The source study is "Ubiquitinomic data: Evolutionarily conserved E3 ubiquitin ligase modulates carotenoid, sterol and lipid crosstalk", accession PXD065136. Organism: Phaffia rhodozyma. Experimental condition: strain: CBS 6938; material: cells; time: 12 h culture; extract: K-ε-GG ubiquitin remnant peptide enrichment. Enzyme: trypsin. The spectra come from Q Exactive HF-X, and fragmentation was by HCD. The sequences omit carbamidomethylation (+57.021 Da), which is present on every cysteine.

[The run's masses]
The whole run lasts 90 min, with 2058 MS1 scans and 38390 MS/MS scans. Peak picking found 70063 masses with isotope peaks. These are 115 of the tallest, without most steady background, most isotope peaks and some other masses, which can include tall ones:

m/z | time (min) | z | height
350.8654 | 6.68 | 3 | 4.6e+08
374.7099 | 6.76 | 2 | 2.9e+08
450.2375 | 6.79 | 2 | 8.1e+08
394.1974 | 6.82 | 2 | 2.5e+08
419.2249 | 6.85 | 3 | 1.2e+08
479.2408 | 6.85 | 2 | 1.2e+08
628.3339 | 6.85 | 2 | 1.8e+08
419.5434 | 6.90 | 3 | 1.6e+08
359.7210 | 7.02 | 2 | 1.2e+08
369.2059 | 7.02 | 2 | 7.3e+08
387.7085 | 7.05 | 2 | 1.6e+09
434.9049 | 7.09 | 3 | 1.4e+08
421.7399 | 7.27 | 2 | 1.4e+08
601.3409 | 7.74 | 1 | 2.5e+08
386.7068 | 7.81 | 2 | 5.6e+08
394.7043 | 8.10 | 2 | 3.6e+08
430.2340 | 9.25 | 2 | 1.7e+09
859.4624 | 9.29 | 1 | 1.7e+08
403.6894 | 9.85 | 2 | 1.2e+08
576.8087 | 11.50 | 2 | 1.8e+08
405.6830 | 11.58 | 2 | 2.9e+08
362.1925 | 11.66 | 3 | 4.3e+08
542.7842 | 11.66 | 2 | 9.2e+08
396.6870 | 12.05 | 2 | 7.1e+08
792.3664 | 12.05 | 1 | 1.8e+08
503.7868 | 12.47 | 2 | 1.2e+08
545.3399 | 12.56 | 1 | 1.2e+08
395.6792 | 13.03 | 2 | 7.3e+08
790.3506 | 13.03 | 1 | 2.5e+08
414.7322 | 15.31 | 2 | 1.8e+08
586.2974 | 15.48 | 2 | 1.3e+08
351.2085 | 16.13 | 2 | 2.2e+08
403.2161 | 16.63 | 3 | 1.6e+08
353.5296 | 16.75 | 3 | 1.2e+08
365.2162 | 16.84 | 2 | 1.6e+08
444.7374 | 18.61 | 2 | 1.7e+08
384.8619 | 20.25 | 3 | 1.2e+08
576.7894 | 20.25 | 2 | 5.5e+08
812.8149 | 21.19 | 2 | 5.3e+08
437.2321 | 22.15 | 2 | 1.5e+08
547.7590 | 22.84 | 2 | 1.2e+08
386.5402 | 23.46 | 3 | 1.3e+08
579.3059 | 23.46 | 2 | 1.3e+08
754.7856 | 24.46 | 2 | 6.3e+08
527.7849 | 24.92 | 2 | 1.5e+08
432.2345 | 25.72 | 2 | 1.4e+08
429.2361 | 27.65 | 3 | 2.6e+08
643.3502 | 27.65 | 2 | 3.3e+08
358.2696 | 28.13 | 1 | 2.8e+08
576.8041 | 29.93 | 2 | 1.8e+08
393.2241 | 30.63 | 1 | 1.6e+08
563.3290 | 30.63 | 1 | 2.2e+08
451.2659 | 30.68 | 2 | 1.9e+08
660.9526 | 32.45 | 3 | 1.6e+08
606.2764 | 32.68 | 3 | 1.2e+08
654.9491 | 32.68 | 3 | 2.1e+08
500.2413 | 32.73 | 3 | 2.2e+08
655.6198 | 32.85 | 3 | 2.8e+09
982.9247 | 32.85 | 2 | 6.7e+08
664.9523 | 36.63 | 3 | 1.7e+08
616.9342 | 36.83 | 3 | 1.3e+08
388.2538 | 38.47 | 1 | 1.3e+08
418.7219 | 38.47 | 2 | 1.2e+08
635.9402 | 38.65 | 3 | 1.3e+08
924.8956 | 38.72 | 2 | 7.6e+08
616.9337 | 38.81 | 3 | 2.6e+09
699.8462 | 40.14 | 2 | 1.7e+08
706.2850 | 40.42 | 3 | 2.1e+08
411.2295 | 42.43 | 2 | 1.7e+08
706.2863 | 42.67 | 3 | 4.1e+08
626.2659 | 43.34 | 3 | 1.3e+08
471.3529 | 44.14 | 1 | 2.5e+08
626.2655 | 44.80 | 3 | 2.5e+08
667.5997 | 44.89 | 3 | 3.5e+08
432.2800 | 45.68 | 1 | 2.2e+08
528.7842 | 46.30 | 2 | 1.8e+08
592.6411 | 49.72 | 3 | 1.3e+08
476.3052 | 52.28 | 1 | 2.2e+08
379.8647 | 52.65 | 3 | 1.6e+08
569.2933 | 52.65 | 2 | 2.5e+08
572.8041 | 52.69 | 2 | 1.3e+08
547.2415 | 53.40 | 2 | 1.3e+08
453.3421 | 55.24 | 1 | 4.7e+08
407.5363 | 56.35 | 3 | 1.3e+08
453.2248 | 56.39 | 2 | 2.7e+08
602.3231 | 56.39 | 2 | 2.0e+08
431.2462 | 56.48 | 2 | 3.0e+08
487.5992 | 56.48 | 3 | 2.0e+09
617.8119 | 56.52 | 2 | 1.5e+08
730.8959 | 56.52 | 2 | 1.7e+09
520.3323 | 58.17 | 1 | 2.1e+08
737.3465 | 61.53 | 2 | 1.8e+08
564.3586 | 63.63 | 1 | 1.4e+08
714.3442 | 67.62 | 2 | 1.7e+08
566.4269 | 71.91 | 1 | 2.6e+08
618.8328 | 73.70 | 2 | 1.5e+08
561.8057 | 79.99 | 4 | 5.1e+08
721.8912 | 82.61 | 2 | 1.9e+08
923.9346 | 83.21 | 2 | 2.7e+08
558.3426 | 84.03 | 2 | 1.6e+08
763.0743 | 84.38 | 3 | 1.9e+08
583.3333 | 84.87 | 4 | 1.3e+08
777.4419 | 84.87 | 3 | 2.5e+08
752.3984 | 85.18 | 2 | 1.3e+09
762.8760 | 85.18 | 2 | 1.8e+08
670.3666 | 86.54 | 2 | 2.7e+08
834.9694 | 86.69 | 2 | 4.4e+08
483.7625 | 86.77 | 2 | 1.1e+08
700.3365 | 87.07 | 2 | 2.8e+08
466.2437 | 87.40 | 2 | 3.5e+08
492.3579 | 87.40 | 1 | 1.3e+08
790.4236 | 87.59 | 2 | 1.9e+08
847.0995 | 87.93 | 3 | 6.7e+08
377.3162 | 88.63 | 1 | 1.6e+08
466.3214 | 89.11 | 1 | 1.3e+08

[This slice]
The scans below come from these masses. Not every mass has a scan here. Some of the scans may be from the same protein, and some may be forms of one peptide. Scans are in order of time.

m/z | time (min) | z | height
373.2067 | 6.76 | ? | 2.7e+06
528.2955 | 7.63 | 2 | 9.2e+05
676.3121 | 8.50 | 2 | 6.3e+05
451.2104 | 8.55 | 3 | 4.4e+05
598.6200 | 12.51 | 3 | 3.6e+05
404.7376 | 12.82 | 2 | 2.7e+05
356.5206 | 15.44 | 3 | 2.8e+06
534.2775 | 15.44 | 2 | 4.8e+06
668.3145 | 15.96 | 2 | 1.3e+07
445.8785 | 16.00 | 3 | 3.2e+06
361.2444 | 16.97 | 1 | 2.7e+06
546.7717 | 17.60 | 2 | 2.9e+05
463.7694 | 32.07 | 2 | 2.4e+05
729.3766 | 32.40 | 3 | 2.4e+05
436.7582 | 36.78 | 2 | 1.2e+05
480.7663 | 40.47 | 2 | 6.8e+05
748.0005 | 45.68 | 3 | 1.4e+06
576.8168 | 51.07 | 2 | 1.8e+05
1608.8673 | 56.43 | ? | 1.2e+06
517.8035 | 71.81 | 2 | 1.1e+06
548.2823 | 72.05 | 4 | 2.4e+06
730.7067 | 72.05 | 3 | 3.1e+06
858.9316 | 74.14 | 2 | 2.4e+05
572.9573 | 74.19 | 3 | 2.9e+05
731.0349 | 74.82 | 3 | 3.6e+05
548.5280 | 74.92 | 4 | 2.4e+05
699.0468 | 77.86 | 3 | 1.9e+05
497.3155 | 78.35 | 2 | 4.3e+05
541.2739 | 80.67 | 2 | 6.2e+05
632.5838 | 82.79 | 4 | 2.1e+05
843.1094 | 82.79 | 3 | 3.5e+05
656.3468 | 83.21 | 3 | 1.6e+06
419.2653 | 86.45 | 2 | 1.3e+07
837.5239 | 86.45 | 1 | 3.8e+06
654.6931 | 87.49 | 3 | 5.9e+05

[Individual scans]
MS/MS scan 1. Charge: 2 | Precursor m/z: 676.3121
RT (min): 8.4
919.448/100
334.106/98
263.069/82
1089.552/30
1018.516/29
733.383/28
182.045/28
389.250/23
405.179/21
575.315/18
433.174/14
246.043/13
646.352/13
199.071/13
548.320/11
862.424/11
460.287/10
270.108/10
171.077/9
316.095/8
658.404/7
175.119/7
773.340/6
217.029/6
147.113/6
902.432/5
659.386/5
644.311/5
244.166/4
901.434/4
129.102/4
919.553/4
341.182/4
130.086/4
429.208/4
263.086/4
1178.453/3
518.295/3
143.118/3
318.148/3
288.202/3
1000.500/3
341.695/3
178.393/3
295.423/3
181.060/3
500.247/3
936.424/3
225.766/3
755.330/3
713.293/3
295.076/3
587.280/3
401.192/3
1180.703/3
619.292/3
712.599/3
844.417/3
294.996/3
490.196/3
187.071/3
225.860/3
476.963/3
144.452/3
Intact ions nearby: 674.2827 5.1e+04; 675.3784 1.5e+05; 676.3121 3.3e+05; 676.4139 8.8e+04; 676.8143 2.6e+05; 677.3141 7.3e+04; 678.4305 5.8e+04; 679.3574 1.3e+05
Fragment assignments: {"129.102": "y1-H2O", "130.086": "y1-NH3", "147.113": "y1", "187.071": "int GE", "199.071": "b2-CH4SO", "263.069": "b2", "270.108": "b3-CH4SO", "316.095": "b3-H2O", "318.148": "int M[Oxidation]AV", "334.106": "b3", "389.250": "y2", "405.179": "a4", "429.208": "int GEK[GG]", "433.174": "b4", "490.196": "b5", "500.247": "int AGEK[GG]", "518.295": "y3", "575.315": "y4", "644.311": "prec-CH4SO²⁺", "646.352": "y5", "733.383": "y6", "844.417": "y7-H2O", "862.424": "y7", "901.434": "y8-H2O", "902.432": "y8-H2O isotope", "919.448": "y8", "1000.500": "y9-H2O", "1018.516": "y9", "1089.552": "y10"}
Suggested sequence: DM[Oxidation]AVGESAGEK[GG]K
Reliability: very strong
From: Astaxanthin synthase (crtS, Q3HR17, Phaffia rhodozyma)

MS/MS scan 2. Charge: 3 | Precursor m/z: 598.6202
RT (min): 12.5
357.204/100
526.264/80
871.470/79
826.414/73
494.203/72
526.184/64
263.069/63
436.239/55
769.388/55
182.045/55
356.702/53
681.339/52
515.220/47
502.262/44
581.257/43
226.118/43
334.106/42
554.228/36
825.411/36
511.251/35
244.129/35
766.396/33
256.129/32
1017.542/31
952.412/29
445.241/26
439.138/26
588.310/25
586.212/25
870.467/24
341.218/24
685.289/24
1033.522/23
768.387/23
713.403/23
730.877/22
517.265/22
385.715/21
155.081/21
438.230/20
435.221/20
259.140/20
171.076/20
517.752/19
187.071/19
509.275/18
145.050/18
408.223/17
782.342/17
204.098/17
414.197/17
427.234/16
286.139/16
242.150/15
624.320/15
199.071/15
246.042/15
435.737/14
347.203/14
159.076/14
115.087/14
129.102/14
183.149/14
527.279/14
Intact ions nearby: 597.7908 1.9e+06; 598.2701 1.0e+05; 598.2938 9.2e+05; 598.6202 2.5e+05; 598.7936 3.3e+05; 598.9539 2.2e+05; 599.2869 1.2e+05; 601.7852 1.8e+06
Fragment assignments: none made
Suggested sequence: unassigned

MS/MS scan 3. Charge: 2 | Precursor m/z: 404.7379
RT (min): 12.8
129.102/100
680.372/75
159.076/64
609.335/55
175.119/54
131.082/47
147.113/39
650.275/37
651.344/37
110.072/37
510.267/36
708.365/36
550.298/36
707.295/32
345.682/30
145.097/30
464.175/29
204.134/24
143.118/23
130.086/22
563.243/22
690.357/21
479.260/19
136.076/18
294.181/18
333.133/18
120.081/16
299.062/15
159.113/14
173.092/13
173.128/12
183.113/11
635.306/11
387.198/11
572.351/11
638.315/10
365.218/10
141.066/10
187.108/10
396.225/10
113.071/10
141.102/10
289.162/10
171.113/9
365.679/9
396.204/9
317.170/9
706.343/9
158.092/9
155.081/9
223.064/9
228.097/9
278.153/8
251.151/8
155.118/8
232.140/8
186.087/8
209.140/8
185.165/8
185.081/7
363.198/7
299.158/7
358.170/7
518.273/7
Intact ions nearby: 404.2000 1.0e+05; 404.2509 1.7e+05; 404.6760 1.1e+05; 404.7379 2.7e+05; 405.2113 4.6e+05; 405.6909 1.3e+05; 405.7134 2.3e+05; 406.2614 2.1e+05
Fragment assignments: {"120.081": "imm F", "158.092": "y1-NH3", "175.119": "y1", "183.113": "b2-NH3", "363.198": "y3", "396.225": "prec-NH3²⁺", "510.267": "y4", "609.335": "y5", "680.372": "y6"}
Suggested sequence: KAVFSTR
Reliability: very strong
From: Fatty acid synthase complex subunit beta (A0A0F7SU12, Phaffia rhodozyma)
Further peaks fit a co-eluting peptide: TGTANAFK/2 at m/z 405.21, with y1 147.113, b2 159.076, y2 294.181, y3 365.218, y4 479.260, y5 550.298, y6 651.344, y7 708.365

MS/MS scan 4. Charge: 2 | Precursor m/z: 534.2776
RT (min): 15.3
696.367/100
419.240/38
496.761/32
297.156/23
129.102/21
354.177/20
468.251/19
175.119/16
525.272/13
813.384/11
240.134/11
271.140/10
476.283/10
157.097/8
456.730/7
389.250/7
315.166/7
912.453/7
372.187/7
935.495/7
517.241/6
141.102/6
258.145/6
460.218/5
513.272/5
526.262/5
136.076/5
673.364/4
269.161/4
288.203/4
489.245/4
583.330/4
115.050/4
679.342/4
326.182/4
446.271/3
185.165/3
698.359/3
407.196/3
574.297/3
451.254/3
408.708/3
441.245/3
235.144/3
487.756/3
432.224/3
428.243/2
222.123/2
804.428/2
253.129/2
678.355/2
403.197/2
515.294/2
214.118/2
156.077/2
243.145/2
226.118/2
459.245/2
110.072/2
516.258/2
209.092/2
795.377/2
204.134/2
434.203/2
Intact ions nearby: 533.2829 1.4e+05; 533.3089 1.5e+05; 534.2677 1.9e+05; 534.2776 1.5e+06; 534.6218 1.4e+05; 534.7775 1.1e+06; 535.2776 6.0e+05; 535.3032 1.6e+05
Fragment assignments: {"136.076": "imm Y", "175.119": "y1", "288.203": "y2", "354.177": "b2-H2O", "372.187": "b2", "389.250": "y3", "476.283": "y4", "515.294": "y5-H2O", "517.241": "b3-H2O", "525.272": "prec-H2O²⁺", "678.355": "y6-H2O", "679.342": "y6-NH3", "696.367": "y6"}
Suggested sequence: EK[GG]YGSTLR
Reliability: strong
From: Astaxanthin synthase (crtS, Q3HR17, Phaffia rhodozyma)

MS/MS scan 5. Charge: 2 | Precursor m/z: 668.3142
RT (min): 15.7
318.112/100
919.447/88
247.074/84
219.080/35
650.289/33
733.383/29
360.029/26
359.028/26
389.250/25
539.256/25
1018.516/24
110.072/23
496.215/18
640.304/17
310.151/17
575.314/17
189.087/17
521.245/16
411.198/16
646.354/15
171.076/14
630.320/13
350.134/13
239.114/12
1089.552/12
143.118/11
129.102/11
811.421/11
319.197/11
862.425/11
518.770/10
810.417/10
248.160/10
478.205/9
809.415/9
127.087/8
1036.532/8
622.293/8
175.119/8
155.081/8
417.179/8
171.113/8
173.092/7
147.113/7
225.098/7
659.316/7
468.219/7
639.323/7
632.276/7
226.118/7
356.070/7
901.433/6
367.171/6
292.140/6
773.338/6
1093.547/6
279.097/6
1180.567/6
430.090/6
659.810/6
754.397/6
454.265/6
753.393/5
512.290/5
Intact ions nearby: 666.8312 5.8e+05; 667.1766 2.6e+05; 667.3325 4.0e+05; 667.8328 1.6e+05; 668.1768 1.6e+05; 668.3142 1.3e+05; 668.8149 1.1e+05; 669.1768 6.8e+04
Relative to scan 1, this peptide measures about 16.00 Da lighter. The peaks in common include that scan's y2, y4, y5, y6, y7, y8, y9 and y10. Moved by the same mass: that scan's b2 to 247.074, b3 to 318.112, b4 to 417.179.
Fragment assignments: {"129.102": "y1-H2O", "143.118": "int AV-CO", "147.113": "y1", "171.113": "int AV", "219.080": "a2", "247.074": "b2", "318.112": "b3", "389.250": "y2", "417.179": "b4", "575.314": "y4", "646.354": "y5", "733.383": "y6", "862.425": "y7", "901.433": "y8-H2O", "919.447": "y8", "1018.516": "y9", "1089.552": "y10"}
Suggested sequence: DMAVGESAGEK[GG]K
Reliability: very strong
From: Astaxanthin synthase (crtS, Q3HR17, Phaffia rhodozyma)

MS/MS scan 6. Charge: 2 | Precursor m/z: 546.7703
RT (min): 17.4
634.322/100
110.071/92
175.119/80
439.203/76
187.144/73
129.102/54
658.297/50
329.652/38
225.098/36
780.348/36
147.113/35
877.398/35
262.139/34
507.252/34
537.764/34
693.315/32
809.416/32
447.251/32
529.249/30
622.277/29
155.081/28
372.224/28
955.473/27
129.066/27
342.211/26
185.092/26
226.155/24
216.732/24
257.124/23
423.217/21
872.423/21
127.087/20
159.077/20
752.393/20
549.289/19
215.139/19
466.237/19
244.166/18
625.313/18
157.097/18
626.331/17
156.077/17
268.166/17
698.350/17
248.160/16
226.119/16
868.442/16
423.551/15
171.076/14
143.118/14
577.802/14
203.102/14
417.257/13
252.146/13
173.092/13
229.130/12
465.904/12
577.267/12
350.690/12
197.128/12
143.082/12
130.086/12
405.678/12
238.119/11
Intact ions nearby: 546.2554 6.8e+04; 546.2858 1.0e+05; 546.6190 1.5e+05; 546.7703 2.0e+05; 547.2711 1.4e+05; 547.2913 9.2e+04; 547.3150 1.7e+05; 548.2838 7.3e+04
Fragment assignments: {"110.071": "imm H", "129.102": "y1-H2O", "130.086": "y1-NH3", "147.113": "y1", "225.098": "b2", "248.160": "y2", "537.764": "prec-H2O²⁺", "868.442": "y8", "955.473": "y9"}
Suggested sequence: HSSYLEGATK
Reliability: moderate
From: Fatty acid synthase complex subunit beta (A0A0F7SU12, Phaffia rhodozyma), if the peptide is right

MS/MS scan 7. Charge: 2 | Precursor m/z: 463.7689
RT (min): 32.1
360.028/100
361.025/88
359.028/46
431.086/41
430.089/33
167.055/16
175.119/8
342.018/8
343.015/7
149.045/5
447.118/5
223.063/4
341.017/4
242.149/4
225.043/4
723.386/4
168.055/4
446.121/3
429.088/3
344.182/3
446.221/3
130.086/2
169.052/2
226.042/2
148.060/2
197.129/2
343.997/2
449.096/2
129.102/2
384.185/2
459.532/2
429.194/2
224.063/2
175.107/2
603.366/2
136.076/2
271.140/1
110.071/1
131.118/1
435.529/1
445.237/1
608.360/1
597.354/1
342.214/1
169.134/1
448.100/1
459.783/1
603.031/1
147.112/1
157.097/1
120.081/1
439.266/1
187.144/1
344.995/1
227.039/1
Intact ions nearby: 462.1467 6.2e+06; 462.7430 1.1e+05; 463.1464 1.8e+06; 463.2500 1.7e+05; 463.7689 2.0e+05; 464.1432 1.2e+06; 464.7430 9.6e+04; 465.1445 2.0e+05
Fragment assignments: {"148.060": "y1", "242.149": "b2", "344.182": "y3"}
Suggested sequence: LQVK[GG]PVE
Reliability: strong
From: Astaxanthin synthase (crtS, Q3HR17, Phaffia rhodozyma)

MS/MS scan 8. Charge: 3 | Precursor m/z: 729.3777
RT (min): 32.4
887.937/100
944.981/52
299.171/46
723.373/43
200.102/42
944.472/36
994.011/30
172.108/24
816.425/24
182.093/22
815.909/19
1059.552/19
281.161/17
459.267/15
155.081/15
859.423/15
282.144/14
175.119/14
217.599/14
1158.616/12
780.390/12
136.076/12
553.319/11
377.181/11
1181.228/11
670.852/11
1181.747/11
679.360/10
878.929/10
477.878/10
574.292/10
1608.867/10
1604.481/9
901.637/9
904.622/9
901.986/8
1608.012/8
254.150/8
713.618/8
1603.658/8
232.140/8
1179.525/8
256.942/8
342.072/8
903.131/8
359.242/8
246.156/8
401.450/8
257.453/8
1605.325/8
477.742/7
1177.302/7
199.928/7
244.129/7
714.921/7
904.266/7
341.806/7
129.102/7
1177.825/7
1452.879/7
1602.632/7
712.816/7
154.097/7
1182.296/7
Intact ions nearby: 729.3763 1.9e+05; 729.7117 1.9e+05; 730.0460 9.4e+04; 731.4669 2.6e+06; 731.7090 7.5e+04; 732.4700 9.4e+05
Fragment assignments: {"172.108": "a2", "175.119": "y1", "182.093": "b2-H2O", "200.102": "b2", "232.140": "y2", "244.129": "int DK", "281.161": "b3-H2O", "282.144": "b3-NH3", "299.171": "b3", "459.267": "y4", "574.292": "y5", "670.852": "y11-NH3²⁺", "679.360": "y11²⁺", "723.373": "prec-H2O³⁺", "780.390": "y13²⁺", "815.909": "y14²⁺", "816.425": "y6", "859.423": "y15²⁺", "878.929": "y16-H2O²⁺", "887.937": "y16²⁺", "944.472": "y17²⁺", "944.981": "y17²⁺ isotope", "994.011": "y18²⁺", "1059.552": "y8", "1158.616": "y9"}
Suggested sequence: QAVLGSASDQAVDKK[GG]DVQGR
Reliability: strong
From: Astaxanthin synthase (crtS, Q3HR17, Phaffia rhodozyma)

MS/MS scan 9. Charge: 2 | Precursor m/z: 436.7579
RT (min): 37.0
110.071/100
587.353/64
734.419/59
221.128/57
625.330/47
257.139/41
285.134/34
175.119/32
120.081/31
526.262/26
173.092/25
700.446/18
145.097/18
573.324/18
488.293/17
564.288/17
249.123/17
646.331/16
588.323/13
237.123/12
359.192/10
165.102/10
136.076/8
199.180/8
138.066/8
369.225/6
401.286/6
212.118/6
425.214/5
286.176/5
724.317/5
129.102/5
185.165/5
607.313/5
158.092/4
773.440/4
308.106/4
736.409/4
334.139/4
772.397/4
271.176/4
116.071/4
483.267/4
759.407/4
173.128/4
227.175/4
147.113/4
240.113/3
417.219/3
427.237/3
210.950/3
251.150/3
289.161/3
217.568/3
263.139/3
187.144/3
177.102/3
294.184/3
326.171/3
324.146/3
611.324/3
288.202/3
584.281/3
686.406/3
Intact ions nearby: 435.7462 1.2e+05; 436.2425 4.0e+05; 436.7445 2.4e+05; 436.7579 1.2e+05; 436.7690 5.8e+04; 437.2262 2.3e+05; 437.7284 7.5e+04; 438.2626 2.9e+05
Fragment assignments: {"129.102": "y1-H2O", "147.113": "y1", "359.192": "y3-H2O", "573.324": "y5", "686.406": "y6", "773.440": "y7"}
Suggested sequence: VSIPVETK
Reliability: strong
From: Fatty acid synthase complex subunit beta (A0A0F7SU12, Phaffia rhodozyma)
Further peaks fit a co-eluting peptide: HFGEILR/2 at m/z 436.24, with y1 175.119, b2 285.134, y2 288.202, y3 401.286, b5 584.281, y5 587.353, y6 734.419

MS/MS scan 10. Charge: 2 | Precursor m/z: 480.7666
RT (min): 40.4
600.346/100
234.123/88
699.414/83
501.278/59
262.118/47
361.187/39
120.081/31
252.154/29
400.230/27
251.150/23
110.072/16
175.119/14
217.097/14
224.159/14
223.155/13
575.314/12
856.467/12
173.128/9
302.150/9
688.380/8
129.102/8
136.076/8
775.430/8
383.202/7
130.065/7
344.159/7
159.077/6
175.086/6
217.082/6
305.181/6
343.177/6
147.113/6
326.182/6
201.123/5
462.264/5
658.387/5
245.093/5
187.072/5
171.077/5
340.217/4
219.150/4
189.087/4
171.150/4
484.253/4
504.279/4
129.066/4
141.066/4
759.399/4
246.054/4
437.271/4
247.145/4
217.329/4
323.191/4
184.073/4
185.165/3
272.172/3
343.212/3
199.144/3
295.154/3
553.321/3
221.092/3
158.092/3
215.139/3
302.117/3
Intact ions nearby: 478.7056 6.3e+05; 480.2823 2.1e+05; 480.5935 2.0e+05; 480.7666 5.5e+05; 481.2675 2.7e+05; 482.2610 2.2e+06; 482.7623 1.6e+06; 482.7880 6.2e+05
Fragment assignments: {"120.081": "imm F", "141.066": "int TG-H2O", "158.092": "y1-NH3", "159.077": "int TG", "171.150": "int VV-CO", "173.128": "int VT-CO", "175.119": "y1", "199.144": "int VV", "201.123": "int VT", "219.150": "int FV-CO", "234.123": "a2", "245.093": "b2-NH3", "247.145": "int FV", "262.118": "b2", "326.182": "y3-NH3", "343.177": "b3-H2O", "343.212": "y3", "344.159": "b3-NH3", "361.187": "b3", "383.202": "y4-NH3", "400.230": "y4", "484.253": "y5-NH3", "501.278": "y5", "600.346": "y6", "699.414": "y7"}
Suggested sequence: NFVVTGPAR
Reliability: very strong
From: Fatty acid synthase complex subunit beta (A0A0F7SU12, Phaffia rhodozyma)

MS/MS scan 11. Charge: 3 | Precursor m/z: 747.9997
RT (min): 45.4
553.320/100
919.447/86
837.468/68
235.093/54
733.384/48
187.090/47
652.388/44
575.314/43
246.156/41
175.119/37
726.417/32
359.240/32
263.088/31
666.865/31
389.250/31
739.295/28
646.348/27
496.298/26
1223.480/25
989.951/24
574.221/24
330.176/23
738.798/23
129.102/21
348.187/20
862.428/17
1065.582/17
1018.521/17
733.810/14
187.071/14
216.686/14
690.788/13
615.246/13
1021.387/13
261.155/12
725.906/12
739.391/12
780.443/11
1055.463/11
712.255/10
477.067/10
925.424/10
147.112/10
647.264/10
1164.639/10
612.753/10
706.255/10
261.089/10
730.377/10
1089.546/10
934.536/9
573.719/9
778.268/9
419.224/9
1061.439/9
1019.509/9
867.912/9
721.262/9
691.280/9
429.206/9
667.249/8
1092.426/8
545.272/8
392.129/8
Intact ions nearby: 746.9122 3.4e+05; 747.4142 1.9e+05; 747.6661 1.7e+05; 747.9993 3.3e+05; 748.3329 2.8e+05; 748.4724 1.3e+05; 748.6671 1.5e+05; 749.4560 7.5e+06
Fragment assignments: {"129.102": "y1-H2O", "147.112": "y1", "235.093": "a2", "263.088": "b2", "389.250": "y2", "392.129": "b3", "429.206": "int GEK[GG]", "545.272": "y10²⁺", "575.314": "y4", "646.348": "y5", "733.384": "y6", "778.268": "b7", "862.428": "y7", "867.912": "y16²⁺", "919.447": "y8", "925.424": "y17²⁺", "989.951": "y18²⁺", "1018.521": "y9", "1021.387": "b9", "1055.463": "y19²⁺", "1089.546": "y10", "1223.480": "b11"}
Suggested sequence: MMEDAAEKDMAVGESAGEK[GG]K with an M+1 precursor
Reliability: very strong
From: Astaxanthin synthase (crtS, Q3HR17, Phaffia rhodozyma)

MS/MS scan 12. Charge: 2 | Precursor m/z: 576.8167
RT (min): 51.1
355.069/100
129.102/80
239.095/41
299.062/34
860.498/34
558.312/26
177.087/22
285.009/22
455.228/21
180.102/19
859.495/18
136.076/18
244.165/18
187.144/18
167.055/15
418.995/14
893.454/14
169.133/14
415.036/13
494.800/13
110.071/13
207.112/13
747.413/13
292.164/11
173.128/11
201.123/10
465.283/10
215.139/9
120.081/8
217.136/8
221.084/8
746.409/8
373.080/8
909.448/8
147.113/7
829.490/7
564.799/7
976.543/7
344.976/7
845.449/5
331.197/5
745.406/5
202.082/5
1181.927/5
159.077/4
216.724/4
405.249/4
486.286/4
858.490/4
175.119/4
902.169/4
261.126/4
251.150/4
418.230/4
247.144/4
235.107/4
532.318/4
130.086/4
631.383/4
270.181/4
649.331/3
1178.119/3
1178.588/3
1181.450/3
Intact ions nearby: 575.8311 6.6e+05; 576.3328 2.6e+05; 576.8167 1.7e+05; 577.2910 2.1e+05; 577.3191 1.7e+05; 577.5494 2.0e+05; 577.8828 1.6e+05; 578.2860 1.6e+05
Fragment assignments: none made
Suggested sequence: no confident match
A peptide near this m/z would explain some peaks: YKIDVLSSPK/2 at m/z 575.33, with y1 147.113, y2 244.165, b2 292.164, y3 331.197, b3 405.249, y4 418.230, y7 745.406, y8 858.490

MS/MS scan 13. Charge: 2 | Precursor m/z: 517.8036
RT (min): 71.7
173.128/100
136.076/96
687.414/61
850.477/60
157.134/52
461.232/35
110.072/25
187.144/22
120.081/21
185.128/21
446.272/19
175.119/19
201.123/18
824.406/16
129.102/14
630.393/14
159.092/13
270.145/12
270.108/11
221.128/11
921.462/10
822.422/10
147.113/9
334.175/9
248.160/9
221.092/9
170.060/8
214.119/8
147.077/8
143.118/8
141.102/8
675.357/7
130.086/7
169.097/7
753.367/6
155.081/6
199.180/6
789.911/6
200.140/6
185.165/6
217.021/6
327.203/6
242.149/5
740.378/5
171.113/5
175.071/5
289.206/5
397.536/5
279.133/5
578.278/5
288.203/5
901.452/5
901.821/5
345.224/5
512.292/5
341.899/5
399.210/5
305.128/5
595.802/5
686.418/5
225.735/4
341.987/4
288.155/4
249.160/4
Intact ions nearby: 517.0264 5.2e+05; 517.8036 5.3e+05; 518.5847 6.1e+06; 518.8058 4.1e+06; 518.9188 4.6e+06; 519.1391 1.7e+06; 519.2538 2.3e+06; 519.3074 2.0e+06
Fragment assignments: {"136.076": "imm Y", "157.134": "a2", "175.119": "y1", "185.128": "b2", "242.149": "int GLA", "288.203": "y2", "334.175": "int LYG", "345.224": "y3", "446.272": "y4", "630.393": "y6", "687.414": "y7", "850.477": "y8"}
Suggested sequence: ALYGLATGLR
Reliability: very strong
From: Fatty acid synthase complex subunit beta (A0A0F7SU12, Phaffia rhodozyma)

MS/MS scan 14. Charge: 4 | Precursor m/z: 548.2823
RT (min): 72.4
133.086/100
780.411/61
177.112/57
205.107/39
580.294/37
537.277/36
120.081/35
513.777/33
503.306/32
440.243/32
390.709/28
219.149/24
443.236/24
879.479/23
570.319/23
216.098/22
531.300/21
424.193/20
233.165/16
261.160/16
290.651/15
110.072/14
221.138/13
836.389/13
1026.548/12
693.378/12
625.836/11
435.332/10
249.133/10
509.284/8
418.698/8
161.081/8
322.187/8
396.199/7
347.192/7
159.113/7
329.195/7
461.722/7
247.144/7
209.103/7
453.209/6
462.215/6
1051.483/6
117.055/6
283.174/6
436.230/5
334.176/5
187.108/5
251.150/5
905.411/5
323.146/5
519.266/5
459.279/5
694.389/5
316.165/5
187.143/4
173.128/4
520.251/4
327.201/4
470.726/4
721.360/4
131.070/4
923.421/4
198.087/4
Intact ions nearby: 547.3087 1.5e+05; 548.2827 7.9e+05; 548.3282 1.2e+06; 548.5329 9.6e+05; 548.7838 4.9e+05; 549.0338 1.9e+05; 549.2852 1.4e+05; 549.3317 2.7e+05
Fragment assignments: {"110.072": "imm H", "120.081": "imm F", "159.113": "int VS-CO", "187.108": "int VS", "198.087": "b2-H2O", "209.103": "int AH", "216.098": "b2", "219.149": "int FV-CO", "233.165": "int LF-CO", "247.144": "int FV", "251.150": "int HL", "261.160": "int LF", "290.651": "y5²⁺", "316.165": "int FVS-H2O", "322.187": "int AHL", "323.146": "int NAH", "329.195": "y3", "334.176": "int FVS", "347.192": "y6²⁺", "390.709": "y7²⁺", "396.199": "a4", "418.698": "b8²⁺", "424.193": "b4", "436.230": "int NAHL", "440.243": "y8²⁺", "443.236": "y4", "453.209": "b9-H2O²⁺", "462.215": "b9²⁺", "509.284": "a5", "513.777": "y9²⁺", "519.266": "b5-H2O", "520.251": "b5-NH3", "537.277": "b5", "570.319": "y10²⁺", "580.294": "y5", "625.836": "y11-NH3²⁺", "693.378": "y6", "721.360": "b7", "780.411": "y7", "836.389": "b8", "879.479": "y8", "905.411": "b9-H2O", "923.421": "b9", "1026.548": "y9", "1051.483": "b10"}
Suggested sequence: TNAHLPSDSQLFVSLHNGPR
Reliability: very strong
From: Fatty acid synthase complex subunit beta (A0A0F7SU12, Phaffia rhodozyma)

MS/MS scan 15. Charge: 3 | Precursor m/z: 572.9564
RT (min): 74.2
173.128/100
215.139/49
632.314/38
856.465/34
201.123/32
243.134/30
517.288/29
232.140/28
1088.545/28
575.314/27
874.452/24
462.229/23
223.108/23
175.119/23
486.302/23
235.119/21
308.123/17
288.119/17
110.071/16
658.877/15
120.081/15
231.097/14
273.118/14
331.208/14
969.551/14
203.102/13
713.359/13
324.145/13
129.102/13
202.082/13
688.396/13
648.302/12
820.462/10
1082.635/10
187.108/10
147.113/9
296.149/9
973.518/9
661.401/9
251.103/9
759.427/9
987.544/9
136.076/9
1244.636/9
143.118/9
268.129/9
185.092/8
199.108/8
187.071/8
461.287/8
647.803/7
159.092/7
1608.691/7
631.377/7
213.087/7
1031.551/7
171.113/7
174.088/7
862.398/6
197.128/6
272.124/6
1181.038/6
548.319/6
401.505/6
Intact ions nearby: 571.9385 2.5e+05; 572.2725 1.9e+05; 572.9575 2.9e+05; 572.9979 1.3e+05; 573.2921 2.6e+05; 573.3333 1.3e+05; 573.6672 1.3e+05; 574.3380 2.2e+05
Fragment assignments: {"159.092": "imm W", "175.119": "y1", "215.139": "a2", "232.140": "y2", "243.134": "b2", "272.124": "int GVD", "288.119": "int TEG", "331.208": "y3", "517.288": "y4", "632.314": "y5", "874.452": "y6", "973.518": "y7", "1088.545": "y8", "1244.636": "y10"}
Suggested sequence: LETEGVDVK[GG]DWVGR
Reliability: very strong
From: Astaxanthin synthase (crtS, Q3HR17, Phaffia rhodozyma)

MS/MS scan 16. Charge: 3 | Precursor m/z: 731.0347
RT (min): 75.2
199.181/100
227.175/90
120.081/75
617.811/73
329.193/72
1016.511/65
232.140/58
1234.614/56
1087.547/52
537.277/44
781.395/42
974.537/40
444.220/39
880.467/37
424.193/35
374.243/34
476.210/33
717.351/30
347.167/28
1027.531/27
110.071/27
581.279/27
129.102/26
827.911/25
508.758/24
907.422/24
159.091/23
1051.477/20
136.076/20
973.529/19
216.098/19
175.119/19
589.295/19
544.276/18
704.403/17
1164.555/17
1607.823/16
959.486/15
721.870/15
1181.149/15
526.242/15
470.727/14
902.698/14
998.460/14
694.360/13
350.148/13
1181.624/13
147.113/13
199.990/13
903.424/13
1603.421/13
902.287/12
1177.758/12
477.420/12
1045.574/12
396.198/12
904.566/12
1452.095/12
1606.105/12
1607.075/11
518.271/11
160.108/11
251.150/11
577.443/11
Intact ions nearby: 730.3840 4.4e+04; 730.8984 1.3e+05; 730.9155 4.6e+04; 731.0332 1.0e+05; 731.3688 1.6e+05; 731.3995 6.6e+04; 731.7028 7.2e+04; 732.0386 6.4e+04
Compared with scan 14, this peptide measures about 0.98 Da heavier. Recurring here: scan 14's b2, b4, b5, b10 and y3. Shifted by that mass: that scan's y4 to 444.220, y5 to 581.279, y6 to 694.360, y7 to 781.395, y8 to 880.467.
Fragment assignments: {"110.071": "imm H", "120.081": "imm F", "175.119": "y1", "216.098": "b2", "329.193": "y3", "396.198": "a4", "424.193": "b4", "444.220": "y4", "526.242": "b10²⁺", "537.277": "b5", "581.279": "y5", "694.360": "y6", "781.395": "y7", "827.911": "y15²⁺", "880.467": "y8", "1027.531": "y9", "1051.477": "b10", "1164.555": "b11"}
Suggested sequence: TNAHLPSDSQLFVSLHN[Deamidated]GPR
Reliability: very strong
From: Fatty acid synthase complex subunit beta (A0A0F7SU12, Phaffia rhodozyma)

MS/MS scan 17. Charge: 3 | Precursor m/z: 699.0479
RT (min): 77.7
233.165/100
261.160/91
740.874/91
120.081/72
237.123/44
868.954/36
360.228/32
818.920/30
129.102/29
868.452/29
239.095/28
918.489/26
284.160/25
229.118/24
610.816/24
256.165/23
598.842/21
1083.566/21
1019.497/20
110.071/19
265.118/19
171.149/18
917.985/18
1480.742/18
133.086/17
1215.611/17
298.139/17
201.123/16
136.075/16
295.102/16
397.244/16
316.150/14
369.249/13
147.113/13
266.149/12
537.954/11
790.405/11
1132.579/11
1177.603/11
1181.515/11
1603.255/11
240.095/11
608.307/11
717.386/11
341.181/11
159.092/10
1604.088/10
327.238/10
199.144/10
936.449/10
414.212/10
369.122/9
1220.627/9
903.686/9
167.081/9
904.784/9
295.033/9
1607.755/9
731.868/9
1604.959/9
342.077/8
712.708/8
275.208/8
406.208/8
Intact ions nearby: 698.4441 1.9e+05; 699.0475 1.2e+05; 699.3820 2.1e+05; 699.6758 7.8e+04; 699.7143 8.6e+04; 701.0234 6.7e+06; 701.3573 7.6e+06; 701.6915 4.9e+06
Fragment assignments: {"110.071": "imm H", "120.081": "imm F", "129.102": "y1-H2O", "136.075": "imm Y", "147.113": "y1", "171.149": "int VV-CO", "199.144": "int VV", "233.165": "a2", "256.165": "int VVG", "261.160": "b2", "275.208": "y2", "360.228": "b3", "369.249": "int LVVG", "610.816": "y11²⁺", "731.868": "y13-H2O²⁺", "740.874": "y13²⁺", "790.405": "y14²⁺", "818.920": "y15²⁺", "868.452": "y16²⁺", "868.954": "y16²⁺ isotope", "917.985": "y17²⁺", "918.489": "y17²⁺ isotope", "1083.566": "y10", "1220.627": "y11", "1480.742": "y13"}
Suggested sequence: FLVVGVPYHSSYLEGATKK
Reliability: very strong
From: Fatty acid synthase complex subunit beta (A0A0F7SU12, Phaffia rhodozyma)

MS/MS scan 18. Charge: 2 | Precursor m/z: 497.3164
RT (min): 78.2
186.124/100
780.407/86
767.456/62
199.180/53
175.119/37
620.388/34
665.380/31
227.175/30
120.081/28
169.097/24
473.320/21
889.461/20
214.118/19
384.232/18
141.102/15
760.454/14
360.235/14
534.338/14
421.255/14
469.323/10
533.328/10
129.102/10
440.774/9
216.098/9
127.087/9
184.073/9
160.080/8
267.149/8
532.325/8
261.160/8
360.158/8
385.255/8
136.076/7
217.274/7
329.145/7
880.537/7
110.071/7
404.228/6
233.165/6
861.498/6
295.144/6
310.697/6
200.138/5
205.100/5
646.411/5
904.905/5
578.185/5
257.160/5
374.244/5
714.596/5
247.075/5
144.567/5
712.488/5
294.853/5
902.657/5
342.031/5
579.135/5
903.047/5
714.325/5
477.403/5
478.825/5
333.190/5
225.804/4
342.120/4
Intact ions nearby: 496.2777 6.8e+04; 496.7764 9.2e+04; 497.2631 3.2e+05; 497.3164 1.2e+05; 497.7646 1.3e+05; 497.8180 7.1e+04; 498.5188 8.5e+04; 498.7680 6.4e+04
Fragment assignments: {"120.081": "imm F", "175.119": "y1", "199.180": "a2", "227.175": "b2", "310.697": "y5²⁺", "360.235": "y3", "374.244": "b3", "384.232": "y6²⁺", "440.774": "y7²⁺", "473.320": "y4", "620.388": "y5", "767.456": "y6", "880.537": "y7"}
Suggested sequence: LLFFIGKR
Reliability: very strong
From: Fatty acid synthase complex subunit beta (A0A0F7SU12, Phaffia rhodozyma)
Further peaks fit a co-eluting peptide: NVDMLFVR/2 at m/z 497.26, with b2 214.118, b3 329.145, y3 421.255, y4 534.338, y5 665.380, y6 780.407

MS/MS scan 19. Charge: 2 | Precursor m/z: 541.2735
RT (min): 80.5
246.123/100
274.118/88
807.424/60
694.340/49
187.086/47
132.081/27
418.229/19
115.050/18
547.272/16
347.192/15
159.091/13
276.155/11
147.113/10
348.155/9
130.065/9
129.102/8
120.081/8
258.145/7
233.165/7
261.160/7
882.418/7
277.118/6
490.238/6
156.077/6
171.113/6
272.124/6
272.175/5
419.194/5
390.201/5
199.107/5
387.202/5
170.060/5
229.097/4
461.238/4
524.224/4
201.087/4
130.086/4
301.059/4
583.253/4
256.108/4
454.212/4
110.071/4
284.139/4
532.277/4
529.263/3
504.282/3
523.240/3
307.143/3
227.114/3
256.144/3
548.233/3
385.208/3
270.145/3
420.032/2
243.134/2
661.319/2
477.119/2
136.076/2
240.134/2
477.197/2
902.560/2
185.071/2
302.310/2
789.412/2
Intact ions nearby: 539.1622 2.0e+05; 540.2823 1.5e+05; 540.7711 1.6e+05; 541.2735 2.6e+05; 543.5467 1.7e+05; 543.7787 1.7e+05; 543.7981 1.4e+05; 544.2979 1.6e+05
Fragment assignments: {"120.081": "imm F", "129.102": "y1-H2O", "130.086": "y1-NH3", "147.113": "y1", "159.091": "imm W", "201.087": "int EA", "233.165": "int LF-CO", "246.123": "a2", "256.108": "b2-H2O", "258.145": "y2-H2O", "261.160": "int LF", "272.124": "int EAA", "274.118": "b2", "276.155": "y2", "277.118": "int FE", "347.192": "y3", "348.155": "int FEA", "387.202": "b3", "390.201": "int LFE", "418.229": "y4", "419.194": "int FEAA", "461.238": "int LFEA", "529.263": "y5-H2O", "547.272": "y5", "694.340": "y6", "789.412": "y7-H2O", "807.424": "y7"}
Suggested sequence: SWLFEAAEK with an M+1 precursor
Reliability: very strong
From: Fatty acid synthase complex subunit beta (A0A0F7SU12, Phaffia rhodozyma)

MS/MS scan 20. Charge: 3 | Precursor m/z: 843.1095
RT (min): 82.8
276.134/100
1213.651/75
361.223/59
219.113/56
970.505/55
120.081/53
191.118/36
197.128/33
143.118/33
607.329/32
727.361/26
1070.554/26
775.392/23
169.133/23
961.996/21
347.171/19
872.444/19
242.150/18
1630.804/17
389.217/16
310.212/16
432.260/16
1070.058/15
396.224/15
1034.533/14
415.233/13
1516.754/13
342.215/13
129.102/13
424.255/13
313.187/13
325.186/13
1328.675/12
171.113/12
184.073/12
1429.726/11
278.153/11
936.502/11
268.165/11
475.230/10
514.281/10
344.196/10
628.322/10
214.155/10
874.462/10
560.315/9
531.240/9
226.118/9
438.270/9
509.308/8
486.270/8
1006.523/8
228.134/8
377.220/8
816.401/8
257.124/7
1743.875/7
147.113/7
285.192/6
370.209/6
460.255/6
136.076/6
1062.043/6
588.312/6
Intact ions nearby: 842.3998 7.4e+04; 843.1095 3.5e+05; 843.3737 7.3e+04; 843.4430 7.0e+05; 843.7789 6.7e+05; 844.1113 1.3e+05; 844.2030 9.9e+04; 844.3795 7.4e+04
Fragment assignments: {"120.081": "imm F", "129.102": "y1-H2O", "143.118": "int GI-CO", "147.113": "y1", "169.133": "int PV-CO", "171.113": "int GI", "191.118": "a2", "197.128": "int PV", "219.113": "b2", "226.118": "int GAP", "228.134": "int LN", "242.150": "int AGI", "268.165": "int APV", "276.134": "b3", "278.153": "y2", "310.212": "int PVL", "313.187": "int AGIA", "325.186": "int GAPV", "342.215": "int K[GG]V", "361.223": "a4", "377.220": "y3", "389.217": "b4", "424.255": "int PVLN", "432.260": "a5", "460.255": "b5", "514.281": "y4", "560.315": "a7", "588.312": "b7", "607.329": "y9²⁺", "628.322": "y5", "775.392": "y6", "872.444": "y14²⁺", "874.462": "y7", "961.996": "y16-NH3²⁺", "970.505": "y16²⁺", "1034.533": "y18²⁺", "1070.058": "y19²⁺", "1070.554": "y19²⁺ isotope", "1213.651": "y9", "1328.675": "y10", "1429.726": "y11", "1516.754": "y12", "1630.804": "y13", "1743.875": "y14"}
Suggested sequence: FAGIAGAPVLNSTDPK[GG]VFNHVMK
Reliability: very strong
From: Astaxanthin synthase (crtS, Q3HR17, Phaffia rhodozyma)

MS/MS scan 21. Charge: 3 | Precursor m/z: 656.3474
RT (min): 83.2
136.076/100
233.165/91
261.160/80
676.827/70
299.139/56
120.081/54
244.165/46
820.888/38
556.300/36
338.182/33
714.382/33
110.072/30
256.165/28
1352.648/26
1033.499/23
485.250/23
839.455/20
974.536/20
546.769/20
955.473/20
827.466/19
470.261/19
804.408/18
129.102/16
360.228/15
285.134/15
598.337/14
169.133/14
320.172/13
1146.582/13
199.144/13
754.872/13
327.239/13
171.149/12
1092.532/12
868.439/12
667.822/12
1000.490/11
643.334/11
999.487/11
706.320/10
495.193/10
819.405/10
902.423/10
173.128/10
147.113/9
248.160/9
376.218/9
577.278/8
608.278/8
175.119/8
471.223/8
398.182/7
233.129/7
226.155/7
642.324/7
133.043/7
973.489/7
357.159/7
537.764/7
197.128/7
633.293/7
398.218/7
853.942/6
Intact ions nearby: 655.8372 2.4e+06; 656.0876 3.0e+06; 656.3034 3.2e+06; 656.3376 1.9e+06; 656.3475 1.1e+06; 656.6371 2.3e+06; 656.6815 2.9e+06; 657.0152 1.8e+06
Compared with scan 17, the neutral mass is about 128.10 Da lighter. Recurring here: scan 17's b2, b3 and y1. Shifted by that mass, divided by the ion's charge: that scan's y10 to 955.473 (y9 here), y11 to 1092.532 (y10 here), y11²⁺ to 546.769 (y10²⁺ here), y13 to 1352.648 (y12 here), y13²⁺ to 676.827 (y12²⁺ here).
Fragment assignments: {"110.072": "imm H", "120.081": "imm F", "129.102": "y1-H2O", "136.076": "imm Y", "147.113": "y1", "169.133": "int VP-CO", "171.149": "int VV-CO", "197.128": "int VP", "199.144": "int VV", "233.165": "a2", "248.160": "y2", "256.165": "int VVG", "261.160": "b2", "360.228": "b3", "376.218": "y4", "398.182": "int PYH", "537.764": "y10-H2O²⁺", "546.769": "y10²⁺", "667.822": "y12-H2O²⁺", "676.827": "y12²⁺", "754.872": "y14²⁺", "804.408": "y15²⁺", "853.942": "y16²⁺", "868.439": "y8", "955.473": "y9", "1092.532": "y10", "1352.648": "y12"}
Suggested sequence: FLVVGVPYHSSYLEGATK
Reliability: very strong
From: Fatty acid synthase complex subunit beta (A0A0F7SU12, Phaffia rhodozyma)
Further peaks fit a co-eluting peptide: YYGGNEHIDVLEELCR/3 at m/z 656.30, with y1 175.119, y4 577.278, y5 706.320, y6 819.405, y8 1033.499, y9 1146.582

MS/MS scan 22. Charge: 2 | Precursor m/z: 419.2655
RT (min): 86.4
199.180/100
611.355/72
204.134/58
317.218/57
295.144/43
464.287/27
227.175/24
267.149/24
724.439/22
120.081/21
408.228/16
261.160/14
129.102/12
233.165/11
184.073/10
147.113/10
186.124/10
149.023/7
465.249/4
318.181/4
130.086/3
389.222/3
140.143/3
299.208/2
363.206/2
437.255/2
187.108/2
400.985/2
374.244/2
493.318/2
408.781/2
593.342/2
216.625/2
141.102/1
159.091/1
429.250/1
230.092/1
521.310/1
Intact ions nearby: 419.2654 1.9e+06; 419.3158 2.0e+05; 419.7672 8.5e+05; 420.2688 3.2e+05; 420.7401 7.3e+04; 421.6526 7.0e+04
Relative to scan 18, the neutral mass is about 156.10 Da lighter. Shared peaks include scan 18's b2 and b3. Moved by the same mass: that scan's y3 to 204.134 (y2 here), y4 to 317.218 (y3 here), y5 to 464.287 (y4 here), y6 to 611.355 (y5 here), y7 to 724.439 (y6 here).
Fragment assignments: {"120.081": "imm F", "129.102": "y1-H2O", "130.086": "y1-NH3", "147.113": "y1", "186.124": "y2-H2O", "187.108": "y2-NH3", "199.180": "a2", "204.134": "y2", "227.175": "b2", "233.165": "int LF-CO", "261.160": "int LF", "267.149": "int FF-CO", "295.144": "int FF", "299.208": "y3-H2O", "317.218": "y3", "318.181": "int FIG", "374.244": "b3", "408.228": "int LFF", "464.287": "y4", "465.249": "int FFIG", "493.318": "a4", "521.310": "b4", "611.355": "y5", "724.439": "y6"}
Suggested sequence: LLFFIGK
Reliability: very strong
From: Fatty acid synthase complex subunit beta (A0A0F7SU12, Phaffia rhodozyma)

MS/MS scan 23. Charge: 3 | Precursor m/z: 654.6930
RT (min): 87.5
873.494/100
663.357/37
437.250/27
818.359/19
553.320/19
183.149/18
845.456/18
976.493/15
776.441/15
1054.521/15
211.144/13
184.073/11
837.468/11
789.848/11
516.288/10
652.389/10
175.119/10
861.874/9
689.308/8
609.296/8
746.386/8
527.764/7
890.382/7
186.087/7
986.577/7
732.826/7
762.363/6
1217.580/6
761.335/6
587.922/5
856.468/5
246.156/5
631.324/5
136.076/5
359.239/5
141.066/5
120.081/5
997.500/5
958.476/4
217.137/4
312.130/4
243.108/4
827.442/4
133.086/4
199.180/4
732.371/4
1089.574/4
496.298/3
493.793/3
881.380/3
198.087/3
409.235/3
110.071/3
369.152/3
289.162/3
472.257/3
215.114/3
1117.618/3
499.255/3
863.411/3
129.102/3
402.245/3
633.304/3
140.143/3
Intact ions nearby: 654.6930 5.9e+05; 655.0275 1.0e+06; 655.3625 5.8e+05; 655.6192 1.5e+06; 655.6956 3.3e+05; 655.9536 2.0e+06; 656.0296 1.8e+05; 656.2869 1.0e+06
Fragment assignments: {"120.081": "imm F", "175.119": "y1", "183.149": "int LP-CO", "211.144": "int LP", "289.162": "y2", "402.245": "y3", "437.250": "y7²⁺", "472.257": "int PLFN", "493.793": "y8²⁺", "516.288": "y4", "663.357": "y5", "746.386": "b6", "776.441": "y6", "827.442": "b7-H2O", "845.456": "b7", "856.468": "y7-NH3", "873.494": "y7", "958.476": "b8-H2O", "976.493": "b8", "986.577": "y8", "1089.574": "b9", "1117.618": "y9"}
Suggested sequence: ITK[GG]GTMVMLPLFNINR
Reliability: very strong
From: Astaxanthin synthase (crtS, Q3HR17, Phaffia rhodozyma)
Further peaks fit a co-eluting peptide: GGAGSGGGSCYGCGQVGHLAR/3 at m/z 655.62, with b3 186.087, b4 243.108, y2 246.156, y3 359.239, y4 496.298, y5 553.320, y6 652.389, y8 837.468, y9 997.500, y10 1054.521, y11 1217.580

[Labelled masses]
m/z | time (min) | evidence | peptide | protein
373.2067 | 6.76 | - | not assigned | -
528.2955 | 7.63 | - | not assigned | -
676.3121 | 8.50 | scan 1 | DM[Oxidation]AVGESAGEK[GG]K | crtS
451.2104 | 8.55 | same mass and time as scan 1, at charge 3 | DM[Oxidation]AVGESAGEK[GG]K | crtS
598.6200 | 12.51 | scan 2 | not assigned | -
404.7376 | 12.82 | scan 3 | KAVFSTR | Fatty acid synthase complex subunit beta (A0A0F7SU12)
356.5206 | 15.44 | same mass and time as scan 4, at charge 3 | EK[GG]YGSTLR | crtS
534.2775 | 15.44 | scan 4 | EK[GG]YGSTLR | crtS
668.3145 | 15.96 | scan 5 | DMAVGESAGEK[GG]K | crtS
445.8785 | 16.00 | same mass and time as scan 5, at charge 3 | DMAVGESAGEK[GG]K | crtS
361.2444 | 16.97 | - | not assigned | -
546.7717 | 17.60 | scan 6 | HSSYLEGATK (uncertain) | Fatty acid synthase complex subunit beta (A0A0F7SU12), if the peptide is right
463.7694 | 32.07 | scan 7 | LQVK[GG]PVE | crtS
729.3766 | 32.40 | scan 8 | QAVLGSASDQAVDKK[GG]DVQGR | crtS
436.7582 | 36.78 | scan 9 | VSIPVETK | Fatty acid synthase complex subunit beta (A0A0F7SU12)
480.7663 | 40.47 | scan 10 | NFVVTGPAR | Fatty acid synthase complex subunit beta (A0A0F7SU12)
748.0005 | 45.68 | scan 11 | MMEDAAEKDMAVGESAGEK[GG]K with an M+1 precursor | crtS
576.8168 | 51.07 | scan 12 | not assigned | -
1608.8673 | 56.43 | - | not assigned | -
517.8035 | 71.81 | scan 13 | ALYGLATGLR | Fatty acid synthase complex subunit beta (A0A0F7SU12)
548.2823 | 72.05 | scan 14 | TNAHLPSDSQLFVSLHNGPR | Fatty acid synthase complex subunit beta (A0A0F7SU12)
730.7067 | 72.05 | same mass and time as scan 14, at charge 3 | TNAHLPSDSQLFVSLHNGPR | Fatty acid synthase complex subunit beta (A0A0F7SU12)
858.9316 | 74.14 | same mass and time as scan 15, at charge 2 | LETEGVDVK[GG]DWVGR | crtS
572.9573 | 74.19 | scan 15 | LETEGVDVK[GG]DWVGR | crtS
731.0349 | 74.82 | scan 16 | TNAHLPSDSQLFVSLHN[Deamidated]GPR | Fatty acid synthase complex subunit beta (A0A0F7SU12)
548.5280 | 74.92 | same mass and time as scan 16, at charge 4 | TNAHLPSDSQLFVSLHN[Deamidated]GPR | Fatty acid synthase complex subunit beta (A0A0F7SU12)
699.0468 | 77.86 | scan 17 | FLVVGVPYHSSYLEGATKK | Fatty acid synthase complex subunit beta (A0A0F7SU12)
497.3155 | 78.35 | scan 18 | LLFFIGKR | Fatty acid synthase complex subunit beta (A0A0F7SU12)
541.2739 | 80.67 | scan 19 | SWLFEAAEK with an M+1 precursor | Fatty acid synthase complex subunit beta (A0A0F7SU12)
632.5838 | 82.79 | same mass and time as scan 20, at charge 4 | FAGIAGAPVLNSTDPK[GG]VFNHVMK | crtS
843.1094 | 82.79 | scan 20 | FAGIAGAPVLNSTDPK[GG]VFNHVMK | crtS
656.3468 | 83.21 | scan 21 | FLVVGVPYHSSYLEGATK | Fatty acid synthase complex subunit beta (A0A0F7SU12)
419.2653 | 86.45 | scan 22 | LLFFIGK | Fatty acid synthase complex subunit beta (A0A0F7SU12)
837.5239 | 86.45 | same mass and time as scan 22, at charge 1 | LLFFIGK | Fatty acid synthase complex subunit beta (A0A0F7SU12)
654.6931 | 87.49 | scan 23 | ITK[GG]GTMVMLPLFNINR | crtS

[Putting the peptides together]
- Scans 1, 4, 5, 7, 8, 11, 15, 20 and 23: 8 peptides of Astaxanthin synthase (crtS, Q3HR17, Phaffia rhodozyma). These scans cover residues 68-98, 163-182, 186-199, 284-303, 435-450 and 551-557 of its 557 residues.
- Scans 3, 9, 10, 13, 14, 16, 17, 18, 19, 21 and 22: 10 peptides of Fatty acid synthase complex subunit beta (A0A0F7SU12, Phaffia rhodozyma). These scans cover residues 28-35, 175-183, 336-343, 390-428 and 447-472 of its 1910 residues. Scan 6 may belong here too.